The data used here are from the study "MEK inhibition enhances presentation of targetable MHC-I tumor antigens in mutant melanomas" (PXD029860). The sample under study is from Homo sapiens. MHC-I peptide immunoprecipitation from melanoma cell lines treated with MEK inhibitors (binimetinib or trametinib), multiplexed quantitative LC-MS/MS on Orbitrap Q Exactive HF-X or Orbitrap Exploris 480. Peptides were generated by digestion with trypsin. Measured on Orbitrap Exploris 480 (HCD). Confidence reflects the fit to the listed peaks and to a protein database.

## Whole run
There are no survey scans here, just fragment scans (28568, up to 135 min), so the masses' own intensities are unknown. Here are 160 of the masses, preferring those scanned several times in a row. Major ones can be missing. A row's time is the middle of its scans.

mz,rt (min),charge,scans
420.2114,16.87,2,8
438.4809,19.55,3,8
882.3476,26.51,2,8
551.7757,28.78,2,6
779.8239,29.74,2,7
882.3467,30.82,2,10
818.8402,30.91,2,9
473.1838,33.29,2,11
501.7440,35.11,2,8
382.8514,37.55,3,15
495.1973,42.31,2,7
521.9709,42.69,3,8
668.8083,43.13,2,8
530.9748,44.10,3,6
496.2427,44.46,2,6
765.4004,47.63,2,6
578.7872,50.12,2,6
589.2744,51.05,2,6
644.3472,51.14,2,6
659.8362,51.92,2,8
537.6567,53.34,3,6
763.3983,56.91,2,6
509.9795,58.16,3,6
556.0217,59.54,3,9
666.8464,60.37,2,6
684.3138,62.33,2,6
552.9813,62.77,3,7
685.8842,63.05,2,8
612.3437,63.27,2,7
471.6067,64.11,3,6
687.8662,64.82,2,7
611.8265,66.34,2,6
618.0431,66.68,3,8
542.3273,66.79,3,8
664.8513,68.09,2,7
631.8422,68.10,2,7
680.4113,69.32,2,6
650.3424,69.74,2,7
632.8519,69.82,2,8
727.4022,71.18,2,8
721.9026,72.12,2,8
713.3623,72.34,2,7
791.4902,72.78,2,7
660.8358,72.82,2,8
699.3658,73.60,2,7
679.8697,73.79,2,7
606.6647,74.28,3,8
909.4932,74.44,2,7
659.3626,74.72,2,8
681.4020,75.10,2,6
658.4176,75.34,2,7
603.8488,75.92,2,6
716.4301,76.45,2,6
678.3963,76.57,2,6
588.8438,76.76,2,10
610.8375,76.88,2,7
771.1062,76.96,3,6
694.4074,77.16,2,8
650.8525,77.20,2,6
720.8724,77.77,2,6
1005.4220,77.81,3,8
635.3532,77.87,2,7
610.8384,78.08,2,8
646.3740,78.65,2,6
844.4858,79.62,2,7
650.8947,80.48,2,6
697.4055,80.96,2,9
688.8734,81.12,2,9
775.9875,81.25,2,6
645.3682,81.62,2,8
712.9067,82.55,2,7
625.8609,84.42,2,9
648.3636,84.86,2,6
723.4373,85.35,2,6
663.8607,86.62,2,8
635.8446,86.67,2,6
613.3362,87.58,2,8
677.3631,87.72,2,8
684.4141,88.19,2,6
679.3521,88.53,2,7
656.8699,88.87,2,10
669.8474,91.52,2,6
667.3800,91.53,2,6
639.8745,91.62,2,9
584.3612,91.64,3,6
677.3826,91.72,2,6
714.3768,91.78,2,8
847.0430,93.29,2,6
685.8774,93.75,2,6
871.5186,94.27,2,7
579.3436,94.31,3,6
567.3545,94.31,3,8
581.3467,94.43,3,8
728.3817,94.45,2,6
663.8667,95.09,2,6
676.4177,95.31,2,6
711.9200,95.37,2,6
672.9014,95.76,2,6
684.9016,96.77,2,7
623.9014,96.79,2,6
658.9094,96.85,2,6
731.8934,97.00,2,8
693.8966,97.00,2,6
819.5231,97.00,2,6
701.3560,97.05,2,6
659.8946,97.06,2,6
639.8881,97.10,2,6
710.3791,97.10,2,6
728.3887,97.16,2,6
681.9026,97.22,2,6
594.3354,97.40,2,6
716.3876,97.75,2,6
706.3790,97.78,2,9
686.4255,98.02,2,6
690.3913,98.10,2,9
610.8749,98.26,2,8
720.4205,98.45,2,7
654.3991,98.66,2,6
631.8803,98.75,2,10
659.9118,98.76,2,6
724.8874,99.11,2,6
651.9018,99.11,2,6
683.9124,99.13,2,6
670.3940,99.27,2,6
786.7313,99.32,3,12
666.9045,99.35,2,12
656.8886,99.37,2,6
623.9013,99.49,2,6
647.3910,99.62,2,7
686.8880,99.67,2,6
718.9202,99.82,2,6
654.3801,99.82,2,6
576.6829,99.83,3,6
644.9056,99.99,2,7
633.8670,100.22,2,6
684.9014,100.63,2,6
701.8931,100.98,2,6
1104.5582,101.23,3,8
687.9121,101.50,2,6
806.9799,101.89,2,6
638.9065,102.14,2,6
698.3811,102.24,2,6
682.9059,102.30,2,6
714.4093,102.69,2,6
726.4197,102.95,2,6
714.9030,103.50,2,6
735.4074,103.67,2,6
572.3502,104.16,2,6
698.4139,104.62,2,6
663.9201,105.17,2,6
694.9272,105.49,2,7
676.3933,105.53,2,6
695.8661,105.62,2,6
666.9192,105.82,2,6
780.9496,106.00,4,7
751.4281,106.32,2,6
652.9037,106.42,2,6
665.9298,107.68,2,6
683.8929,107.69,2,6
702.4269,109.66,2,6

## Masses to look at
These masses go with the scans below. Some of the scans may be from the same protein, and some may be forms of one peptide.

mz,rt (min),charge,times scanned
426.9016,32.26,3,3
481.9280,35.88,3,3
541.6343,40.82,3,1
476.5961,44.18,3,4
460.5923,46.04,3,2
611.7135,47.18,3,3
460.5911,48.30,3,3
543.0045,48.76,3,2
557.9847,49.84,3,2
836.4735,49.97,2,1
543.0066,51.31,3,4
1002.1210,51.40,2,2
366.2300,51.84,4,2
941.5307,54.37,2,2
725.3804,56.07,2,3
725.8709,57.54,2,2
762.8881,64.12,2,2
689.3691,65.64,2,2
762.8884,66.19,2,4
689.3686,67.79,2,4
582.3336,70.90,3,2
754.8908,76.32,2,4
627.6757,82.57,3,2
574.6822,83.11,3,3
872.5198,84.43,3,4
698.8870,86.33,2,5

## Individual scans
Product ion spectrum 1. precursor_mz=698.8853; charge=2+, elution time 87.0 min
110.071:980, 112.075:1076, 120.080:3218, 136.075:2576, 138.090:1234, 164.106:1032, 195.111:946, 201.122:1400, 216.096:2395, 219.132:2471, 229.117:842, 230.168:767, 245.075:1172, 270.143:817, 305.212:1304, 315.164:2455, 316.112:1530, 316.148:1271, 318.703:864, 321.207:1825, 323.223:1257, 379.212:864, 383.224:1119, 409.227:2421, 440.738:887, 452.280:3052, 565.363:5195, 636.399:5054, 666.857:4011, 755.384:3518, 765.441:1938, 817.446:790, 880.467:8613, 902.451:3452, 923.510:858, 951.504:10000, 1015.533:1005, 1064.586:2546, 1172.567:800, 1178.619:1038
First choice: [TMTpro]-FLAEDALNTV
Conf.: 0.99
Labelled peaks: 120.080 is imm F; 201.122 is y2-H2O; 216.096 is internal NT; 219.132 is y2; 245.075 is internal ED; 305.212 is cleaved tag; 315.164 is y3-H2O; 316.112 is internal AED; 316.148 is y3-NH3; 452.280 is b1; 565.363 is b2; 636.399 is b3; 765.441 is b4; 880.467 is b5; 923.510 is a6; 951.504 is b6; 1064.586 is b7; 1178.619 is b8

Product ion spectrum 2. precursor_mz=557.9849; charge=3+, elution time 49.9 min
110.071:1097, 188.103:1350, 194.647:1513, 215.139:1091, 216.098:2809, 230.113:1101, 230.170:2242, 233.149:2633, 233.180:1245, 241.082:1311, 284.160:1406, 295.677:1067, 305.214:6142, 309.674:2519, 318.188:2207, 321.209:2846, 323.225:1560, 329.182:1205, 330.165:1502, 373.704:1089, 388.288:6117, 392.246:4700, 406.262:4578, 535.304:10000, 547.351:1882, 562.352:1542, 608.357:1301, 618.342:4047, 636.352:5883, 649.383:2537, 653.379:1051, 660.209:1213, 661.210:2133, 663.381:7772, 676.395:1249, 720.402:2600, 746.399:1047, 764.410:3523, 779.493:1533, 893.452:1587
First choice: [TMTpro]-TETQEK[TMTpro]NTL
Conf.: 0.99
Labelled peaks: 188.103 is internal NT-CO; 215.139 is y2-H2O; 216.098 is internal NT; 230.113 is internal TQ; 233.149 is y2; 305.214 is cleaved tag; 329.182 is y3-H2O; 330.165 is y3-NH3; 406.262 is b1; 535.304 is b2; 547.351 is internal K[TMTpro]N; 562.352 is internal EK[TMTpro]; 608.357 is a3; 618.342 is b3-H2O; 636.352 is b3; 663.381 is b6++; 676.395 is internal EK[TMTpro]N; 720.402 is b7++; 746.399 is b4-H2O; 764.410 is b4; 779.493 is y4; 893.452 is b5

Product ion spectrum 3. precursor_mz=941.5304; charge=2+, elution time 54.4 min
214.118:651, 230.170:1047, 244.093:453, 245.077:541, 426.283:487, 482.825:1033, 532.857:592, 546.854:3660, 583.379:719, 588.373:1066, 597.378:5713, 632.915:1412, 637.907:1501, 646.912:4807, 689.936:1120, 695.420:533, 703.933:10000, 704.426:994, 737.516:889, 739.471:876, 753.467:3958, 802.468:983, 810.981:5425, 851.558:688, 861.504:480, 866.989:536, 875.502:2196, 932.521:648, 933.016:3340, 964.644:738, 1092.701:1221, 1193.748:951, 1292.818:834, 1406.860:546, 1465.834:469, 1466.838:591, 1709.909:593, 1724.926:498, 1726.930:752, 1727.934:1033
First choice: [TMTpro]-K[TMTpro]NLQTVNVDEN
Conf.: 0.99
Labelled peaks: 214.118 is internal VN; 244.093 is y2-H2O; 245.077 is y2-NH3; 588.373 is b5-H2O++; 597.378 is b5++; 637.907 is b6-H2O++; 646.912 is b6++; 695.420 is b7-NH3++; 703.933 is b7++; 737.516 is b1; 753.467 is b8++; 802.468 is b9-NH3++; 810.981 is b9++; 851.558 is b2; 866.989 is b10-NH3++; 875.502 is b10++; 932.521 is prec-H2O++; 933.016 is prec-NH3++; 964.644 is b3; 1092.701 is b4; 1193.748 is b5; 1292.818 is b6; 1406.860 is b7

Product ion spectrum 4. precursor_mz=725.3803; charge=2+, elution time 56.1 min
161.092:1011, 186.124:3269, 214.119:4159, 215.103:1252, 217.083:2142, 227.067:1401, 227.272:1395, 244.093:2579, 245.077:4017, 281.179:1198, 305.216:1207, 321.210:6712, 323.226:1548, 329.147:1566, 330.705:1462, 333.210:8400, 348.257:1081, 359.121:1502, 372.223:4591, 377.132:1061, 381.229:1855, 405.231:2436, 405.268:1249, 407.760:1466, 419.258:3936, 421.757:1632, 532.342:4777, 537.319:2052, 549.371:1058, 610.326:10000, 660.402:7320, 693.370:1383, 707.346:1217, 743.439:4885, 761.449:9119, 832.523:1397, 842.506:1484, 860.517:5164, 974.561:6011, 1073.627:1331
Against scan 3, this peptide measures about 432.30 Da lighter. Moved by the same mass: that scan's b2 to 419.258 (b1 here), b3 to 532.342 (b2 here), b4 to 660.402 (b3 here), b5 to 761.449 (b4 here), b6 to 860.517 (b5 here).
First choice: [TMTpro]-NLQTVNVDEN
Conf.: 0.99
Labelled peaks: 186.124 is internal VN-CO; 214.119 is internal VN; 215.103 is internal VD; 244.093 is y2-H2O; 245.077 is y2-NH3; 305.216 is cleaved tag; 329.147 is internal NVD; 359.121 is y3-H2O; 377.132 is y3; 419.258 is b1; 532.342 is b2; 660.402 is b3; 743.439 is b4-H2O; 761.449 is b4; 832.523 is a5; 842.506 is b5-H2O; 860.517 is b5; 974.561 is b6; 1073.627 is b7

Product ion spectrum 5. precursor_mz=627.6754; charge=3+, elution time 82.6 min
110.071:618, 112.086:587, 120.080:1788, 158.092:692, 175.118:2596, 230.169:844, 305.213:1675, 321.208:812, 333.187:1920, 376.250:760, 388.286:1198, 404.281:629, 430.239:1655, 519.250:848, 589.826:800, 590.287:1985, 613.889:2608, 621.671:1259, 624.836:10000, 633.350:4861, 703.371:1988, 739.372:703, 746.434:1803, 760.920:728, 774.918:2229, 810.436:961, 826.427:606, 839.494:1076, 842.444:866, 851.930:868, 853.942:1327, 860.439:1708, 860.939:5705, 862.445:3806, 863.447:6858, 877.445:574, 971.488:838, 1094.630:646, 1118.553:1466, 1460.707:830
First choice: [TMTpro]-VNDIFERIAGEASR
Conf.: 0.99
Labelled peaks: 112.086 is imm R-NH3; 120.080 is imm F; 158.092 is y1-NH3; 175.118 is y1; 305.213 is cleaved tag; 333.187 is y3; 404.281 is b1; 430.239 is y8++; 519.250 is y5; 589.826 is b7++; 590.287 is y6; 621.671 is prec-H2O+++; 624.836 is y11++; 633.350 is b3; 703.371 is y7; 739.372 is y13++; 746.434 is b4; 774.918 is b11++; 810.436 is b12++; 842.444 is y8-NH3; 971.488 is y9-NH3; 1118.553 is y10-NH3; 1460.707 is y13-NH3

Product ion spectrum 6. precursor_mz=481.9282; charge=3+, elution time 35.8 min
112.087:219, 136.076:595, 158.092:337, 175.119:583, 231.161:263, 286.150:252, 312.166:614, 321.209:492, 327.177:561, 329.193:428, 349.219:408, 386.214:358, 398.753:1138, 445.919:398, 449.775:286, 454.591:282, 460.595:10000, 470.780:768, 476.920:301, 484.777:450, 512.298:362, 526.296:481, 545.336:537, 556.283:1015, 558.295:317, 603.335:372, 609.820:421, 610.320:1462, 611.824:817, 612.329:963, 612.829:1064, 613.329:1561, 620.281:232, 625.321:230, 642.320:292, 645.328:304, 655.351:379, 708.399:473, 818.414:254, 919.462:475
First choice: [TMTpro]-RTYVGSM[Oxidation]PGR
Conf.: 0.99
Labelled peaks: 112.087 is imm R-NH3; 136.076 is imm Y; 158.092 is y1-NH3; 175.119 is y1; 231.161 is b1++; 312.166 is y3-NH3; 329.193 is y3; 460.595 is prec-CH4SO+++; 484.777 is b6++; 545.336 is b2-NH3; 556.283 is y6-CH4SO; 558.295 is b7++; 620.281 is y6; 655.351 is y7-CH4SO; 708.399 is b3-NH3; 818.414 is y8-CH4SO; 919.462 is y9-CH4SO

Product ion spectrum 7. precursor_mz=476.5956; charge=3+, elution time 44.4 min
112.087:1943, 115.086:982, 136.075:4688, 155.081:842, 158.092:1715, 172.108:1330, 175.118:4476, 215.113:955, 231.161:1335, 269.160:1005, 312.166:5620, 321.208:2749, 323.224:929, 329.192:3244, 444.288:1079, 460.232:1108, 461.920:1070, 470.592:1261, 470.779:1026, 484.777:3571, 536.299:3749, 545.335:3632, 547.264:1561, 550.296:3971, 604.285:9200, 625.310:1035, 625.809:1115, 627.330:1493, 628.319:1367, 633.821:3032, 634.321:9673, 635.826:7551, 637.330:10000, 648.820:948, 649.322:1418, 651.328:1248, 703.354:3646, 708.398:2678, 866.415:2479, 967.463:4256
Compared with scan 6, this peptide measures about 16.00 Da lighter. Recurring here: scan 6's b1++, b6++, y1 and y3. Shifted by that mass, divided by the ion's charge: that scan's b7++ to 550.296, y6 to 604.285.
First choice: [TMTpro]-RTYVGSMPGR
Conf.: 0.99
Labelled peaks: 112.087 is imm R-NH3; 136.075 is imm Y; 155.081 is internal PG; 158.092 is y1-NH3; 175.118 is y1; 215.113 is y2-NH3; 231.161 is b1++; 312.166 is y3-NH3; 329.192 is y3; 460.232 is y4; 470.592 is prec-H2O+++; 484.777 is b6++; 545.335 is b2-NH3; 547.264 is y5; 550.296 is b7++; 604.285 is y6; 627.330 is b9++; 703.354 is y7; 708.398 is b3-NH3; 866.415 is y8; 967.463 is y9

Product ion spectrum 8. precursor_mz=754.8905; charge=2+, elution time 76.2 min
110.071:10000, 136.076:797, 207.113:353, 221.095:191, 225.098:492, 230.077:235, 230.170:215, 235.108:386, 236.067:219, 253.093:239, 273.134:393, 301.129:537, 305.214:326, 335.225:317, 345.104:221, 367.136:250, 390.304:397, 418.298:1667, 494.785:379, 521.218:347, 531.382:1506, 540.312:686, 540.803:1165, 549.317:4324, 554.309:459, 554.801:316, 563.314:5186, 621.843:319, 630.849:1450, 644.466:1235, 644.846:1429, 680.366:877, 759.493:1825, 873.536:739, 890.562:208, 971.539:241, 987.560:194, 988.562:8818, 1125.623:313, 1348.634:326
First choice: [TMTpro]-ILLDNDHYAM
Conf.: 0.99
Labelled peaks: 110.071 is imm H; 136.076 is imm Y; 207.113 is internal YA-CO; 221.095 is y2; 225.098 is internal DH-CO; 230.077 is internal DN; 235.108 is internal YA; 253.093 is internal DH; 273.134 is internal HY-CO; 301.129 is internal HY; 305.214 is cleaved tag; 345.104 is internal DND; 367.136 is y6-NH3++; 390.304 is a1; 418.298 is b1; 521.218 is y4; 531.382 is b2; 554.309 is b7-H2O++; 554.801 is b7-NH3++; 563.314 is b7++; 644.466 is b3; 644.846 is b8++; 680.366 is b9++; 759.493 is b4; 873.536 is b5; 971.539 is b6-NH3; 988.562 is b6; 1125.623 is b7

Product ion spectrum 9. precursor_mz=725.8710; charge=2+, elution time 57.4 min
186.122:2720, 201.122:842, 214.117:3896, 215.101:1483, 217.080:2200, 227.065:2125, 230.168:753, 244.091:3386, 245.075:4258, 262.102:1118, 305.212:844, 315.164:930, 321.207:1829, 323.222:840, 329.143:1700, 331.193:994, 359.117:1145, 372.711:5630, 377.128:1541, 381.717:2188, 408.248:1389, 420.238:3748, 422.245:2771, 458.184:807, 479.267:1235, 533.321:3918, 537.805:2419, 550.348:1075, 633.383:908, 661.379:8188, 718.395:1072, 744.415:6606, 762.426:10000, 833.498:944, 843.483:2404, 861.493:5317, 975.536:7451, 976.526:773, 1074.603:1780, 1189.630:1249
Relative to scan 4, the neutral mass is about 0.98 Da heavier. The peaks in common include scan 4's y3. Moved by the same mass: scan 4's b1 to 420.238, b2 to 533.321, b3 to 661.379, b4 to 762.426, b5 to 861.493.
First choice: [TMTpro]-N[Deamidated]LQTVNVDEN
Conf.: 0.99
Labelled peaks: 186.122 is internal VN-CO; 201.122 is internal TV; 214.117 is internal VN; 215.101 is internal VD; 244.091 is y2-H2O; 245.075 is y2-NH3; 262.102 is y2; 305.212 is cleaved tag; 315.164 is internal TVN; 329.143 is internal NVD; 359.117 is y3-H2O; 377.128 is y3; 420.238 is b1; 458.184 is y4-H2O; 533.321 is b2; 633.383 is a3; 661.379 is b3; 744.415 is b4-H2O; 762.426 is b4; 833.498 is a5; 843.483 is b5-H2O; 861.493 is b5; 975.536 is b6; 1074.603 is b7; 1189.630 is b8

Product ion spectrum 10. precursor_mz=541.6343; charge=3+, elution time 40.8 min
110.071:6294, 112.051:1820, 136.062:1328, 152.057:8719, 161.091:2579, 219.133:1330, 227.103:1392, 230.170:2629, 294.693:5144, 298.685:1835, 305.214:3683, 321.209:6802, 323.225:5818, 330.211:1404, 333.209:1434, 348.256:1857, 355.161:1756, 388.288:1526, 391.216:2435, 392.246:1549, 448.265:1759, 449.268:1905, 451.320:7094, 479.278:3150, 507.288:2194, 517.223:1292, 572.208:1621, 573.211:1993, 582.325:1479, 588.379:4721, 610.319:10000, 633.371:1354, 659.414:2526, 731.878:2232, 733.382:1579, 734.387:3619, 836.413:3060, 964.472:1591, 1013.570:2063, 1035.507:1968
First choice: [TMTpro]-SSMPEQAHK[TMTpro]
Conf.: 0.99
Labelled peaks: 110.071 is imm H; 227.103 is internal PE; 294.693 is y2++; 305.214 is cleaved tag; 330.211 is y3++; 355.161 is internal PEQ; 392.246 is b1; 451.320 is y1; 479.278 is b2; 507.288 is y6++; 582.325 is a3; 588.379 is y2; 610.319 is b3; 659.414 is y3; 836.413 is b5; 964.472 is b6; 1013.570 is y6; 1035.507 is b7

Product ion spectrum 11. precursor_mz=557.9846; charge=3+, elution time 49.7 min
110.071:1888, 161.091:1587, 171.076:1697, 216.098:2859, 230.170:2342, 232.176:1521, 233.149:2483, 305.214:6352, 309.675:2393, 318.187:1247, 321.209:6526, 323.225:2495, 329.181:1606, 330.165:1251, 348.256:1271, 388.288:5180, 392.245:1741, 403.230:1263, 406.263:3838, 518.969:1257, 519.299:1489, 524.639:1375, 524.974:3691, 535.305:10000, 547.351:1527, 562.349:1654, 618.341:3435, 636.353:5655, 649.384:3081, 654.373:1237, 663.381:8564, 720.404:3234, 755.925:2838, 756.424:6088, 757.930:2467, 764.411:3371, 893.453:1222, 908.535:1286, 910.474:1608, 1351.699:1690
Same precursor as scan 2 and at about the same time. Shared peaks include that scan's b1, b2, b3, b4, b5, b6++, b7++ and y2.
First choice: [TMTpro]-TETQEK[TMTpro]NTL
Conf.: 0.99
Labelled peaks: 216.098 is internal NT; 233.149 is y2; 305.214 is cleaved tag; 329.181 is y3-H2O; 330.165 is y3-NH3; 406.263 is b1; 535.305 is b2; 547.351 is internal K[TMTpro]N; 562.349 is internal EK[TMTpro]; 618.341 is b3-H2O; 636.353 is b3; 654.373 is b6-H2O++; 663.381 is b6++; 720.404 is b7++; 764.411 is b4; 893.453 is b5; 908.535 is y5

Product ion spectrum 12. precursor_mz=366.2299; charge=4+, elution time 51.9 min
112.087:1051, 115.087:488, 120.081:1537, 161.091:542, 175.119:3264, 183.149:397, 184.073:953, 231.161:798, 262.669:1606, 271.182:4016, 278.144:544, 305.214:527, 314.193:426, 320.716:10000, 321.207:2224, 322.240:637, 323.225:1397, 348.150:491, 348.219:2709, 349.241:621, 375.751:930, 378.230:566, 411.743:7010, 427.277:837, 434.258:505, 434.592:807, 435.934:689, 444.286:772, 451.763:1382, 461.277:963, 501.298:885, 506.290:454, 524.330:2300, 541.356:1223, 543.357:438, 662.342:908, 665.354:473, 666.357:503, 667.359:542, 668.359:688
First choice: [TMTpro]-RVFDVPIRR
Conf.: 0.99
Labelled peaks: 112.087 is imm R-NH3; 120.081 is imm F; 175.119 is y1; 231.161 is b1++; 262.669 is y4-NH3++; 271.182 is y4++; 305.214 is cleaved tag; 314.193 is y2-NH3; 320.716 is y5++; 378.230 is y6++; 411.743 is b4++; 427.277 is y3-NH3; 451.763 is y7++; 461.277 is b5++; 501.298 is y8++; 524.330 is y4-NH3; 541.356 is y4; 543.357 is b2-NH3

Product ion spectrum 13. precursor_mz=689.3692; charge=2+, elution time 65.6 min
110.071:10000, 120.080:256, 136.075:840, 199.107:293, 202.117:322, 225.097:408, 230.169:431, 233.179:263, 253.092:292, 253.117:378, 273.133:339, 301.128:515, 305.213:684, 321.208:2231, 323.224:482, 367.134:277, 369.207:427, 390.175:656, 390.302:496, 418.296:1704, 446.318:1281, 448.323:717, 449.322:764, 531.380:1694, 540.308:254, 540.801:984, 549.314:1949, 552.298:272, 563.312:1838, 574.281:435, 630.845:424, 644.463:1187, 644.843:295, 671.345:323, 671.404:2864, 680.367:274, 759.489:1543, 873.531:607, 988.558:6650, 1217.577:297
Compared with scan 8, the neutral mass is about 131.04 Da lighter. Shared peaks include scan 8's b1, b2, b3, b4, b5, b6, b7++ and b8++. Shifted by that mass: scan 8's y4 to 390.175 (y3 here).
First choice: [TMTpro]-ILLDNDHYA
Conf.: 0.99
Labelled peaks: 110.071 is imm H; 136.075 is imm Y; 225.097 is internal DH-CO; 253.092 is internal DH; 253.117 is y2; 273.133 is internal HY-CO; 301.128 is internal HY; 305.213 is cleaved tag; 367.134 is internal NDH; 390.175 is y3; 390.302 is a1; 418.296 is b1; 531.380 is b2; 563.312 is b7++; 644.463 is b3; 644.843 is b8++; 680.367 is prec-H2O++; 759.489 is b4; 873.531 is b5; 988.558 is b6

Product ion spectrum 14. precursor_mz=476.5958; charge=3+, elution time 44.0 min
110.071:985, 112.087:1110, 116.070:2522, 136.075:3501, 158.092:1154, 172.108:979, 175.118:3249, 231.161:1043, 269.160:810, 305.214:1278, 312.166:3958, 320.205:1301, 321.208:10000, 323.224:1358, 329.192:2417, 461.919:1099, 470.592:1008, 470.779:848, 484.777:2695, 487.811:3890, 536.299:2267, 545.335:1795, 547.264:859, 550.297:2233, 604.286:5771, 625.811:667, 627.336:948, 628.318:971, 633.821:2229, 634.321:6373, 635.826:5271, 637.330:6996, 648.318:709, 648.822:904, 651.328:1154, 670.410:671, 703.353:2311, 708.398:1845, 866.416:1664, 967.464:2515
Same precursor as scan 7 and at about the same time. The peaks in common include scan 7's b9++, y1, y3, y5, y6, y7, y8 and y9.
First choice: [TMTpro]-RTYVGSMPGR
Conf.: 0.99
Labelled peaks: 112.087 is imm R-NH3; 136.075 is imm Y; 158.092 is y1-NH3; 175.118 is y1; 231.161 is b1++; 305.214 is cleaved tag; 312.166 is y3-NH3; 329.192 is y3; 470.592 is prec-H2O+++; 484.777 is b6++; 545.335 is b2-NH3; 547.264 is y5; 550.297 is b7++; 604.286 is y6; 627.336 is b9++; 703.353 is y7; 708.398 is b3-NH3; 866.416 is y8; 967.464 is y9

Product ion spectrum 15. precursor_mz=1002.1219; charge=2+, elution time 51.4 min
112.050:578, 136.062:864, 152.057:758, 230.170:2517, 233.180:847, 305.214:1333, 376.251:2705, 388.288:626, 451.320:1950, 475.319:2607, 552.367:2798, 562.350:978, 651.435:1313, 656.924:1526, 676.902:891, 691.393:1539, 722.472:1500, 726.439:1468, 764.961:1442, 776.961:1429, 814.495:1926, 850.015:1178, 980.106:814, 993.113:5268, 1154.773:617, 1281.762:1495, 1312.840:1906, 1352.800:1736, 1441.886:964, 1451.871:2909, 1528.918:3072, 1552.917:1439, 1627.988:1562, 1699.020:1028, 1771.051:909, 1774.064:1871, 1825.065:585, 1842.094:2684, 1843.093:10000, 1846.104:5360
First choice: [TMTpro]-AVSEGTK[TMTpro]AVTK[TMTpro]
Conf.: 0.99
Labelled peaks: 305.214 is cleaved tag; 376.251 is b1; 451.320 is y1; 475.319 is b2; 552.367 is y2; 562.350 is b3; 651.435 is y3; 656.924 is y7++; 676.902 is b8++; 691.393 is b4; 722.472 is y4; 726.439 is b9++; 764.961 is y9++; 776.961 is b10++; 814.495 is y10++; 993.113 is prec-H2O++; 1154.773 is y5; 1281.762 is b7; 1312.840 is y7; 1352.800 is b8; 1441.886 is y8; 1451.871 is b9; 1528.918 is y9; 1552.917 is b10; 1627.988 is y10

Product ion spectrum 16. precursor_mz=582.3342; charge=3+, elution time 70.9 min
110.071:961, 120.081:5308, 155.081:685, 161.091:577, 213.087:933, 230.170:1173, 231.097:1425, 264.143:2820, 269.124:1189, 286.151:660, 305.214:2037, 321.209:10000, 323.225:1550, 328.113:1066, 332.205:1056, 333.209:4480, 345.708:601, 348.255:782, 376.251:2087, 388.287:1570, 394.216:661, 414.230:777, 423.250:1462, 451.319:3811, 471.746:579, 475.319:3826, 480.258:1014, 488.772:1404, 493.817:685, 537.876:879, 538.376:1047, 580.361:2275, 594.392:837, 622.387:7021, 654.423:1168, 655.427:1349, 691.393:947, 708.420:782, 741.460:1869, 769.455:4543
First choice: [TMTpro]-AVFFPGNQEK[TMTpro]
Conf.: 0.99
Labelled peaks: 120.081 is imm F; 155.081 is internal PG; 269.124 is internal PGN; 305.214 is cleaved tag; 345.708 is y3-H2O++; 348.255 is a1; 376.251 is b1; 451.319 is y1; 475.319 is b2; 480.258 is y6-NH3++; 488.772 is y6++; 580.361 is y2; 594.392 is a3; 622.387 is b3; 691.393 is y3-NH3; 708.420 is y3; 741.460 is a4; 769.455 is b4

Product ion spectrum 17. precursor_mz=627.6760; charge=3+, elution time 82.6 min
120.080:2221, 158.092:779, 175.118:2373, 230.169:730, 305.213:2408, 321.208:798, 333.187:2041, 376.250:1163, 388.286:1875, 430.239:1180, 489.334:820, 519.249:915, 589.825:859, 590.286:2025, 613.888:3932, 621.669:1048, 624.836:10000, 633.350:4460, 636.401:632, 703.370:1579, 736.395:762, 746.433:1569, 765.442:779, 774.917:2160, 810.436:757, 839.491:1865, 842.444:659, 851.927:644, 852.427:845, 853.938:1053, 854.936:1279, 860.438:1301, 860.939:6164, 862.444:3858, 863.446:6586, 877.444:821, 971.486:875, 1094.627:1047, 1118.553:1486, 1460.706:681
The same precursor as scan 5 and at about the same time. Shared peaks include scan 5's b12++, y1, y3, y5, y6, y7, y8++ and y11++.
First choice: [TMTpro]-VNDIFERIAGEASR
Conf.: 0.99
Labelled peaks: 120.080 is imm F; 158.092 is y1-NH3; 175.118 is y1; 305.213 is cleaved tag; 333.187 is y3; 430.239 is y8++; 519.249 is y5; 589.825 is b7++; 590.286 is y6; 621.669 is prec-H2O+++; 624.836 is y11++; 633.350 is b3; 703.370 is y7; 746.433 is b4; 774.917 is b11++; 810.436 is b12++; 842.444 is y8-NH3; 971.486 is y9-NH3; 1118.553 is y10-NH3; 1460.706 is y13-NH3

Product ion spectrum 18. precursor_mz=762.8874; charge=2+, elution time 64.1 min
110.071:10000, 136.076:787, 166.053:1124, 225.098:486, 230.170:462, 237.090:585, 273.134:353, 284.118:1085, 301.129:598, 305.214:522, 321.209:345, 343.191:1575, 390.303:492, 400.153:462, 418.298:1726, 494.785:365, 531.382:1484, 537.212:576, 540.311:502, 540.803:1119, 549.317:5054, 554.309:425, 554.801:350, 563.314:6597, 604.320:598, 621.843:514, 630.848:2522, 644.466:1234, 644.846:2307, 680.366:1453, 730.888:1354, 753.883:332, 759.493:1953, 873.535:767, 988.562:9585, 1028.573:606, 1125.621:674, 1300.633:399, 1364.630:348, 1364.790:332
Against scan 8, the neutral mass is about 15.99 Da heavier. Shared peaks include scan 8's b3, b4, b5, b6, b7, b7++, b8++ and b9++. Moved by the same mass: that scan's y2 to 237.090, y4 to 537.212.
First choice: [TMTpro]-ILLDNDHYAM[Oxidation]
Conf.: 0.99
Labelled peaks: 110.071 is imm H; 136.076 is imm Y; 166.053 is y1; 237.090 is y2; 273.134 is internal HY-CO; 301.129 is internal HY; 305.214 is cleaved tag; 390.303 is a1; 400.153 is y3; 418.298 is b1; 531.382 is b2; 537.212 is y4; 554.309 is b7-H2O++; 554.801 is b7-NH3++; 563.314 is b7++; 644.466 is b3; 644.846 is b8++; 680.366 is b9++; 730.888 is prec-CH4SO++; 753.883 is prec-H2O++; 759.493 is b4; 873.535 is b5; 988.562 is b6; 1125.621 is b7

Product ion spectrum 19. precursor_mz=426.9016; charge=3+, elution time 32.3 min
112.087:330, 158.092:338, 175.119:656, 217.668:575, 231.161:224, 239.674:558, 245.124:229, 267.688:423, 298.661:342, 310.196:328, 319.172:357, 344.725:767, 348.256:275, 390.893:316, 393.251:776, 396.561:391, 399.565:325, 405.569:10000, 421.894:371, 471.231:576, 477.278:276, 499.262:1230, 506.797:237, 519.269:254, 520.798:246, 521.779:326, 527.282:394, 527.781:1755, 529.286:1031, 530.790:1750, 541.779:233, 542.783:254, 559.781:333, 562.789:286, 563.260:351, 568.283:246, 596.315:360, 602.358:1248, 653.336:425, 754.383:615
First choice: [TMTpro]-RTGPPM[Oxidation]GSR
Conf.: 0.90
Labelled peaks: 112.087 is imm R-NH3; 158.092 is y1-NH3; 175.119 is y1; 231.161 is b1++; 245.124 is y2-NH3; 310.196 is b3++; 319.172 is y3; 405.569 is prec-CH4SO+++; 499.262 is y5-CH4SO; 563.260 is y5; 596.315 is y6-CH4SO; 602.358 is b3-NH3; 653.336 is y7-CH4SO; 754.383 is y8-CH4SO

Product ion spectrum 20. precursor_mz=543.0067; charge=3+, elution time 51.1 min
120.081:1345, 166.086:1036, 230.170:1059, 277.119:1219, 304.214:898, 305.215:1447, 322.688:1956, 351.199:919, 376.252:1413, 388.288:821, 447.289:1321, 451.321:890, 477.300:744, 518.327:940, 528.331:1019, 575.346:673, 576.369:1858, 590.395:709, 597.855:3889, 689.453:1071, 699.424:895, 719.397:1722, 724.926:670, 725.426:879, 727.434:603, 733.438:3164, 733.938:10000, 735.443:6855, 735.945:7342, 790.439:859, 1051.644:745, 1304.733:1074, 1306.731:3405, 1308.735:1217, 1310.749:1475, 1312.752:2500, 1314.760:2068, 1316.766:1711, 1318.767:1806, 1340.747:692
First choice: [TMTpro]-ATVLTTERK[TMTpro]
Conf.: 0.90
Labelled peaks: 304.214 is y2++; 305.215 is cleaved tag; 376.252 is b1; 451.321 is y1; 477.300 is b2; 576.369 is b3; 590.395 is y2-NH3; 689.453 is b4; 1051.644 is y6

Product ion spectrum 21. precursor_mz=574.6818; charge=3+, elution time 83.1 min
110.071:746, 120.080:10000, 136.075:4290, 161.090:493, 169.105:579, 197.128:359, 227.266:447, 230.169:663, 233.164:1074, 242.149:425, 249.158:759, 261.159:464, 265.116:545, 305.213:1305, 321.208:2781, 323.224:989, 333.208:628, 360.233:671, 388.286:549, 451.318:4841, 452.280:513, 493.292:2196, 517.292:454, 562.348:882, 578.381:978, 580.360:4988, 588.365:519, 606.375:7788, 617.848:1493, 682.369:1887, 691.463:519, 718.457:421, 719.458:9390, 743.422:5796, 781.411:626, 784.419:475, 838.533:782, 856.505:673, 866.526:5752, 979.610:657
First choice: unassigned

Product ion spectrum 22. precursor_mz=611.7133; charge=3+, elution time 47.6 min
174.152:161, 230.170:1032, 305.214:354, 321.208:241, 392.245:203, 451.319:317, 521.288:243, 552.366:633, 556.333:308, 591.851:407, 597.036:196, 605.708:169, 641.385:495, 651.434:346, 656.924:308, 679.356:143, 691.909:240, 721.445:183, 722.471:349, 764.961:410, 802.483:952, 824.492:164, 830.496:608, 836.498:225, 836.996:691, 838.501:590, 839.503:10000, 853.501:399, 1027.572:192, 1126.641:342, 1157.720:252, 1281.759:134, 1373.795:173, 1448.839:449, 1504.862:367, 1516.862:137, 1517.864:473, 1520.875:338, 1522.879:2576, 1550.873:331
Relative to scan 15, this peptide measures about 170.11 Da lighter. Recurring here: that scan's y1, y2, y3, y4 and y7++. Shifted by that mass, divided by the ion's charge: scan 15's b3 to 392.245 (b1 here), b4 to 521.288 (b2 here), b8++ to 591.851 (b6++ here), b9 to 1281.759 (b7 here), b9++ to 641.385 (b7++ here).
First choice: [TMTpro]-SEGTK[TMTpro]AVTK[TMTpro]
Conf.: 0.99
Labelled peaks: 305.214 is cleaved tag; 392.245 is b1; 451.319 is y1; 521.288 is b2; 552.366 is y2; 556.333 is b5++; 591.851 is b6++; 605.708 is prec-H2O+++; 641.385 is b7++; 651.434 is y3; 656.924 is y7++; 679.356 is b4; 691.909 is b8++; 721.445 is y8++; 722.471 is y4; 1281.759 is b7

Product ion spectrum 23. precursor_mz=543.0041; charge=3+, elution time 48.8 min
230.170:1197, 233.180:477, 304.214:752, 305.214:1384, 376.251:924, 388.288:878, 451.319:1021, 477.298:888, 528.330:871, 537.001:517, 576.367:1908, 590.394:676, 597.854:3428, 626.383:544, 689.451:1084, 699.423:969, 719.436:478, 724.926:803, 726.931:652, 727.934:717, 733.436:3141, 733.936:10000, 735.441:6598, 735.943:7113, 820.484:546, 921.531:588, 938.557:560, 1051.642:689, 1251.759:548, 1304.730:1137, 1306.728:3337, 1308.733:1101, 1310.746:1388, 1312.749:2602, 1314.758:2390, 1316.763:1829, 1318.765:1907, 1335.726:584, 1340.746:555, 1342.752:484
The same precursor as scan 20, but 2 min earlier. Shared peaks include scan 20's b1, b2, b3, b4, y1, y2++ and y6.
First choice: [TMTpro]-ATVLTTERK[TMTpro]
Conf.: 0.99
Labelled peaks: 304.214 is y2++; 305.214 is cleaved tag; 376.251 is b1; 451.319 is y1; 477.298 is b2; 537.001 is prec-H2O+++; 576.367 is b3; 590.394 is y2-NH3; 626.383 is y8++; 689.451 is b4; 719.436 is y3-NH3; 820.484 is y4-NH3; 921.531 is y5-NH3; 938.557 is y5; 1051.642 is y6; 1251.759 is y8

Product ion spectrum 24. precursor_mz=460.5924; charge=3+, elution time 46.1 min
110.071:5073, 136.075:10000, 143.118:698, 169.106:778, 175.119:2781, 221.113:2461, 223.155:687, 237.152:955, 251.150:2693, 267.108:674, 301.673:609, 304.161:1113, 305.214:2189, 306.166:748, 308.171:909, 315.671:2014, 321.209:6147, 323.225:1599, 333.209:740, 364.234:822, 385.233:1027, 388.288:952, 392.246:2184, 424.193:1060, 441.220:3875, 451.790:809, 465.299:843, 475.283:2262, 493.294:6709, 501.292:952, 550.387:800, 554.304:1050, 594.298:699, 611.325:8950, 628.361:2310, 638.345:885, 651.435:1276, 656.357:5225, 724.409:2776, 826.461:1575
First choice: [TMTpro]-STYLGIHER
Conf.: 0.99
Labelled peaks: 110.071 is imm H; 136.075 is imm Y; 175.119 is y1; 221.113 is y3++; 223.155 is internal IH-CO; 251.150 is internal IH; 267.108 is internal HE; 304.161 is y2; 305.214 is cleaved tag; 306.166 is y5++; 308.171 is internal GIH; 392.246 is b1; 424.193 is y3-NH3; 441.220 is y3; 465.299 is a2; 475.283 is b2-H2O; 493.294 is b2; 554.304 is y4; 594.298 is y5-NH3; 611.325 is y5; 628.361 is a3; 638.345 is b3-H2O; 656.357 is b3; 724.409 is y6; 826.461 is b5

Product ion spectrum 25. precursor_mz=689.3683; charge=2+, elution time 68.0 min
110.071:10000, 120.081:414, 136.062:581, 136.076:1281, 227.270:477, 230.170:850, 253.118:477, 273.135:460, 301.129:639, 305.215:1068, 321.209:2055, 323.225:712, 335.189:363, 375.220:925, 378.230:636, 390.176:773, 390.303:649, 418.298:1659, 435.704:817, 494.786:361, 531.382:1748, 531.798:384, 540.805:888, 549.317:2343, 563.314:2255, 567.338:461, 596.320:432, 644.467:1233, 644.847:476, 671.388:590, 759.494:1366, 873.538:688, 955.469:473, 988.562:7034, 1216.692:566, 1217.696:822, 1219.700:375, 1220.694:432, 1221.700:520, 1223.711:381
The same precursor as scan 13, but 2 min later. Shared peaks include that scan's b3, b4, b5, b6, b7++, b8++, y2 and y3.
First choice: [TMTpro]-ILLDNDHYA
Conf.: 0.99
Labelled peaks: 110.071 is imm H; 136.076 is imm Y; 253.118 is y2; 273.135 is internal HY-CO; 301.129 is internal HY; 305.215 is cleaved tag; 390.176 is y3; 390.303 is a1; 418.298 is b1; 531.382 is b2; 563.314 is b7++; 644.467 is b3; 644.847 is b8++; 759.494 is b4; 873.538 is b5; 988.562 is b6

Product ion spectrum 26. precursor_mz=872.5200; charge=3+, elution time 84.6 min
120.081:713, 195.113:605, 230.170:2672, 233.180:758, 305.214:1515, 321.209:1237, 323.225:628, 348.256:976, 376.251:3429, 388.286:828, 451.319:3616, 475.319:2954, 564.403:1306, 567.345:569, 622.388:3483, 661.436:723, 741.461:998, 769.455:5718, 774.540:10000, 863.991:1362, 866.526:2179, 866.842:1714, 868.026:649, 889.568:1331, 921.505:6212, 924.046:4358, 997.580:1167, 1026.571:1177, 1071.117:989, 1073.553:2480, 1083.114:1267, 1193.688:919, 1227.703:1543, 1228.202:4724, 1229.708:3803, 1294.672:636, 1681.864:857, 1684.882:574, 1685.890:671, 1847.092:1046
Against scan 16, this peptide measures about 870.56 Da heavier. The peaks in common include scan 16's b1, b2, b3, b4 and y1. Moved by the same mass, divided by the ion's charge: scan 16's y6++ to 924.046 (y11++ here).
First choice: [TMTpro]-AVFFPGNQEK[TMTpro]DPLLK[TMTpro]
Conf.: 0.99
Labelled peaks: 120.081 is imm F; 305.214 is cleaved tag; 348.256 is a1; 376.251 is b1; 451.319 is y1; 475.319 is b2; 564.403 is y2; 622.388 is b3; 661.436 is y6++; 741.461 is a4; 769.455 is b4; 774.540 is y4; 863.991 is b10++; 866.842 is prec-NH3+++; 889.568 is y5; 921.505 is b11++; 924.046 is y11++; 997.580 is y12++; 1026.571 is b13++; 1071.117 is y13++; 1083.114 is b14++; 1294.672 is b9; 1847.092 is y11

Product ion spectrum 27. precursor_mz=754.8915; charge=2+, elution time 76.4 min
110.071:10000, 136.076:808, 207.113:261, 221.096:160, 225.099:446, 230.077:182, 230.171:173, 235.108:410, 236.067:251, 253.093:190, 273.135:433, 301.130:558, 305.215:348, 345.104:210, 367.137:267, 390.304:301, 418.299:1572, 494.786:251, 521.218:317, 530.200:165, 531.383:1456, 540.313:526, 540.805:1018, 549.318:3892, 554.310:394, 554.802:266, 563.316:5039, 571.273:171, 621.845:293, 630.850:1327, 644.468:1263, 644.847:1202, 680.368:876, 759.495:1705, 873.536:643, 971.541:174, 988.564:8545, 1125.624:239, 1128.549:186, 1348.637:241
Same precursor as scan 8 and at about the same time. Recurring here: scan 8's b5, b6, b7, b7++, b8++, b9++, y2 and y4.
First choice: [TMTpro]-ILLDNDHYAM
Conf.: 0.99
Labelled peaks: 110.071 is imm H; 136.076 is imm Y; 207.113 is internal YA-CO; 221.096 is y2; 225.099 is internal DH-CO; 230.077 is internal DN; 235.108 is internal YA; 253.093 is internal DH; 273.135 is internal HY-CO; 301.130 is internal HY; 305.215 is cleaved tag; 345.104 is internal DND; 367.137 is y6-NH3++; 390.304 is a1; 418.299 is b1; 521.218 is y4; 530.200 is internal NDHY; 531.383 is b2; 554.310 is b7-H2O++; 554.802 is b7-NH3++; 563.316 is b7++; 644.468 is b3; 644.847 is b8++; 680.368 is b9++; 759.495 is b4; 873.536 is b5; 971.541 is b6-NH3; 988.564 is b6; 1125.624 is b7

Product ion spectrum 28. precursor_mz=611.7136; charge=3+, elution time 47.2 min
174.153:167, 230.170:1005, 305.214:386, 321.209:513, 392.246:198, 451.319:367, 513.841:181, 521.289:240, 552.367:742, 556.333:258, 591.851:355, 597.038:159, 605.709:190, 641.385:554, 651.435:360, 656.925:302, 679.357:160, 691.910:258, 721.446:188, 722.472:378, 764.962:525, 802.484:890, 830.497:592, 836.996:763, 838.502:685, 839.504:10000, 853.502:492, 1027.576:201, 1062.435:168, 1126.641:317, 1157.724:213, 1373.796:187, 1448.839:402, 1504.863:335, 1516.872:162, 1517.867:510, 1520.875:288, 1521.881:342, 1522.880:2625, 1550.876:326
Same precursor as scan 22 and at about the same time. Shared peaks include scan 22's b7++, b8++, y1, y2, y3, y4, y7++ and y8++.
First choice: [TMTpro]-SEGTK[TMTpro]AVTK[TMTpro]
Conf.: 0.99
Labelled peaks: 305.214 is cleaved tag; 392.246 is b1; 451.319 is y1; 521.289 is b2; 552.367 is y2; 556.333 is b5++; 591.851 is b6++; 605.709 is prec-H2O+++; 641.385 is b7++; 651.435 is y3; 656.925 is y7++; 679.357 is b4; 691.910 is b8++; 721.446 is y8++; 722.472 is y4

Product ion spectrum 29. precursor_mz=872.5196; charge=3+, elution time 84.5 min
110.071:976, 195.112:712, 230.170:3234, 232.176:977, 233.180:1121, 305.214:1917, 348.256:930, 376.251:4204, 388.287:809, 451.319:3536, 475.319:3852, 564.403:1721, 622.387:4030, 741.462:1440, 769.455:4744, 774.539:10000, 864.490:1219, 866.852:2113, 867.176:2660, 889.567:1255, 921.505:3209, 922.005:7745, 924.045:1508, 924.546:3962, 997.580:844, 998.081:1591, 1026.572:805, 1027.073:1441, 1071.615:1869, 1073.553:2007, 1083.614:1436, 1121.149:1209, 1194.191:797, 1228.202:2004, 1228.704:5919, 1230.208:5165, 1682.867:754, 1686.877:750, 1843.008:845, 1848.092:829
Same precursor as scan 26 and at about the same time. Shared peaks include scan 26's b11++, b13++, y1, y2, y4, y5, y11++ and y12++.
First choice: [TMTpro]-AVFFPGNQEK[TMTpro]DPLLK[TMTpro]
Conf.: 0.99
Labelled peaks: 305.214 is cleaved tag; 348.256 is a1; 376.251 is b1; 451.319 is y1; 475.319 is b2; 564.403 is y2; 622.387 is b3; 741.462 is a4; 769.455 is b4; 774.539 is y4; 889.567 is y5; 921.505 is b11++; 924.045 is y11++; 997.580 is y12++; 998.081 is y12++ iso1; 1026.572 is b13++; 1027.073 is b13++ iso1

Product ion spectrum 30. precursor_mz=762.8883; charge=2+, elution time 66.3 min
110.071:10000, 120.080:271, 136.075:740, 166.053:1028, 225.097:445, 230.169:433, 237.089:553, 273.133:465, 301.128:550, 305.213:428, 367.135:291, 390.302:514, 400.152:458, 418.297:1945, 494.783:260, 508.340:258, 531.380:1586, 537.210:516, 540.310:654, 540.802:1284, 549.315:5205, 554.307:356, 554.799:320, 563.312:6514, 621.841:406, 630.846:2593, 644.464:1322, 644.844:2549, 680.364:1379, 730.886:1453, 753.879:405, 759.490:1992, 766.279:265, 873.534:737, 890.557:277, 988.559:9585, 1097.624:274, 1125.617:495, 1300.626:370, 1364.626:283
Same precursor as scan 18, but 2 min later. The peaks in common include that scan's b7, b7++, b8++, b9++, y1, y2, y3 and y4.
First choice: [TMTpro]-ILLDNDHYAM[Oxidation]
Conf.: 0.99
Labelled peaks: 110.071 is imm H; 136.075 is imm Y; 166.053 is y1; 237.089 is y2; 273.133 is internal HY-CO; 301.128 is internal HY; 305.213 is cleaved tag; 367.135 is internal NDH; 390.302 is a1; 400.152 is y3; 418.297 is b1; 531.380 is b2; 537.210 is y4; 554.307 is b7-H2O++; 554.799 is b7-NH3++; 563.312 is b7++; 644.464 is b3; 644.844 is b8++; 680.364 is b9++; 730.886 is prec-CH4SO++; 753.879 is prec-H2O++; 759.490 is b4; 766.279 is y6; 873.534 is b5; 988.559 is b6; 1097.624 is a7; 1125.617 is b7

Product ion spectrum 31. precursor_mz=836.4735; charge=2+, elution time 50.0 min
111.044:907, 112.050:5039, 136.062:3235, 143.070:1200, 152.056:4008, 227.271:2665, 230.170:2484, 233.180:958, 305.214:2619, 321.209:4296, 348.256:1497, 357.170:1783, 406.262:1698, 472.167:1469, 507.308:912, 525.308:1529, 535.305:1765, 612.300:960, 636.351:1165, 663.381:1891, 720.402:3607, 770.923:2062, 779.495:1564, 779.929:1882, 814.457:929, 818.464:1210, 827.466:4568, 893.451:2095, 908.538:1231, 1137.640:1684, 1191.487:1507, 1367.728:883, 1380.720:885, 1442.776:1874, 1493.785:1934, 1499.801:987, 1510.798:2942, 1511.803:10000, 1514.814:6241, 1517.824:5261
Same neutral mass as scan 2, in a different charge state and at about the same time. Shared peaks include scan 2's b1, b2, b3, b5, b6++, b7++ and y4.
First choice: [TMTpro]-TETQEK[TMTpro]NTL
Conf.: 0.99
Labelled peaks: 305.214 is cleaved tag; 406.262 is b1; 507.308 is a2; 535.305 is b2; 636.351 is b3; 663.381 is b6++; 720.402 is b7++; 770.923 is b8++; 779.495 is y4; 827.466 is prec-H2O++; 893.451 is b5; 908.538 is y5; 1137.640 is y7

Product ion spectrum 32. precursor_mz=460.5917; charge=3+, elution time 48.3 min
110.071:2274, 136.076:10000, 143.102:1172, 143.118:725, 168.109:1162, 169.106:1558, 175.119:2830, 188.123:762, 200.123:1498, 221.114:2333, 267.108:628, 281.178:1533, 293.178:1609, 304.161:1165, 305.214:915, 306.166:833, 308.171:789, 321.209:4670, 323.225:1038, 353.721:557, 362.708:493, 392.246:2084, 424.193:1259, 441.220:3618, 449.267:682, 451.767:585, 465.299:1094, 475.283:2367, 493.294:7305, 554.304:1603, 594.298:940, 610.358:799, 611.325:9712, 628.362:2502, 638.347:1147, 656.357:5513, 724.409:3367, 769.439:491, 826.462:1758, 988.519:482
Same precursor as scan 24, but 2 min later. Recurring here: scan 24's y1, y2, y3, y3++, y4, y5, y5++ and y6.
First choice: [TMTpro]-STYLGIHER
Conf.: 0.99
Labelled peaks: 110.071 is imm H; 136.076 is imm Y; 175.119 is y1; 221.114 is y3++; 267.108 is internal HE; 304.161 is y2; 305.214 is cleaved tag; 306.166 is y5++; 308.171 is internal GIH; 362.708 is y6++; 392.246 is b1; 424.193 is y3-NH3; 441.220 is y3; 465.299 is a2; 475.283 is b2-H2O; 493.294 is b2; 554.304 is y4; 594.298 is y5-NH3; 611.325 is y5; 628.362 is a3; 638.347 is b3-H2O; 656.357 is b3; 724.409 is y6; 769.439 is b4; 826.462 is b5; 988.519 is y8

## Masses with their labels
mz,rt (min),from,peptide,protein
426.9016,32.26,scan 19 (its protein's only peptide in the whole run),[TMTpro]-RTGPPM[Oxidation]GSR,EIF4H (rests on one peptide)
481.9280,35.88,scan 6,[TMTpro]-RTYVGSM[Oxidation]PGR,LONP2
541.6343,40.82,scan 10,[TMTpro]-SSMPEQAHK[TMTpro],LONP2
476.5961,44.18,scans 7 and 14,[TMTpro]-RTYVGSMPGR,LONP2
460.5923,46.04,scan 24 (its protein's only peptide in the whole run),[TMTpro]-STYLGIHER,ZNF670 (rests on one peptide)
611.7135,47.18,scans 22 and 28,[TMTpro]-SEGTK[TMTpro]AVTK[TMTpro],H2BC5 (or a close relative)
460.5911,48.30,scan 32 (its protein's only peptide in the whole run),[TMTpro]-STYLGIHER,ZNF670 (rests on one peptide)
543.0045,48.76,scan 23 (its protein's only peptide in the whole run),[TMTpro]-ATVLTTERK[TMTpro],PRPF19 (rests on one peptide)
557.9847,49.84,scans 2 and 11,[TMTpro]-TETQEK[TMTpro]NTL,TMSB10
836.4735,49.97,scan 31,[TMTpro]-TETQEK[TMTpro]NTL,TMSB10
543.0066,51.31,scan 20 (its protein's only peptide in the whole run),[TMTpro]-ATVLTTERK[TMTpro],PRPF19 (rests on one peptide)
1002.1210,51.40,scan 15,[TMTpro]-AVSEGTK[TMTpro]AVTK[TMTpro],H2BC5 (or a close relative)
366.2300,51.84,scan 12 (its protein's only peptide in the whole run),[TMTpro]-RVFDVPIRR,FBXO3 (rests on one peptide)
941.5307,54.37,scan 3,[TMTpro]-K[TMTpro]NLQTVNVDEN,RPL31
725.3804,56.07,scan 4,[TMTpro]-NLQTVNVDEN,RPL31
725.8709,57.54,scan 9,[TMTpro]-N[Deamidated]LQTVNVDEN,RPL31
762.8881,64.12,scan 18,[TMTpro]-ILLDNDHYAM[Oxidation],LONP2
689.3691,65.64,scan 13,[TMTpro]-ILLDNDHYA,LONP2
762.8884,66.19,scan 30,[TMTpro]-ILLDNDHYAM[Oxidation],LONP2
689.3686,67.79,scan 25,[TMTpro]-ILLDNDHYA,LONP2
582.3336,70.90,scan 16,[TMTpro]-AVFFPGNQEK[TMTpro],GPNMB
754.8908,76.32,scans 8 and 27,[TMTpro]-ILLDNDHYAM,LONP2
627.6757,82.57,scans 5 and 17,[TMTpro]-VNDIFERIAGEASR,H2BC5 (or a close relative)
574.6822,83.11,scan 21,unlabelled,-
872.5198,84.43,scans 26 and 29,[TMTpro]-AVFFPGNQEK[TMTpro]DPLLK[TMTpro],GPNMB
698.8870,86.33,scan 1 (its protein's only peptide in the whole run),[TMTpro]-FLAEDALNTV,DDR1 (rests on one peptide)

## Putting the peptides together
- Scans 3, 4 and 9: 2 peptides of Large ribosomal subunit protein eL31 (RPL31, P62899). These scans cover residues 115-125 of its 125 residues.
- Scans 5, 15, 17, 22 and 28: 3 peptides of Histone H2B type 1-D (H2BC5, P58876). These scans cover residues 67-80 and 111-121 of its 126 residues. Each could also come from a close relative.
- Scans 6, 7, 8, 10, 13, 14, 18, 25, 27 and 30: 4 peptides of Lon protease homolog 2, peroxisomal (LONP2, Q86WA8). These scans cover residues 280-288, 337-346 and 415-424 of its 852 residues.
- Scans 16, 26 and 29: 2 peptides of Transmembrane glycoprotein NMB (GPNMB, Q14956). These scans cover residues 550-564 of its 572 residues.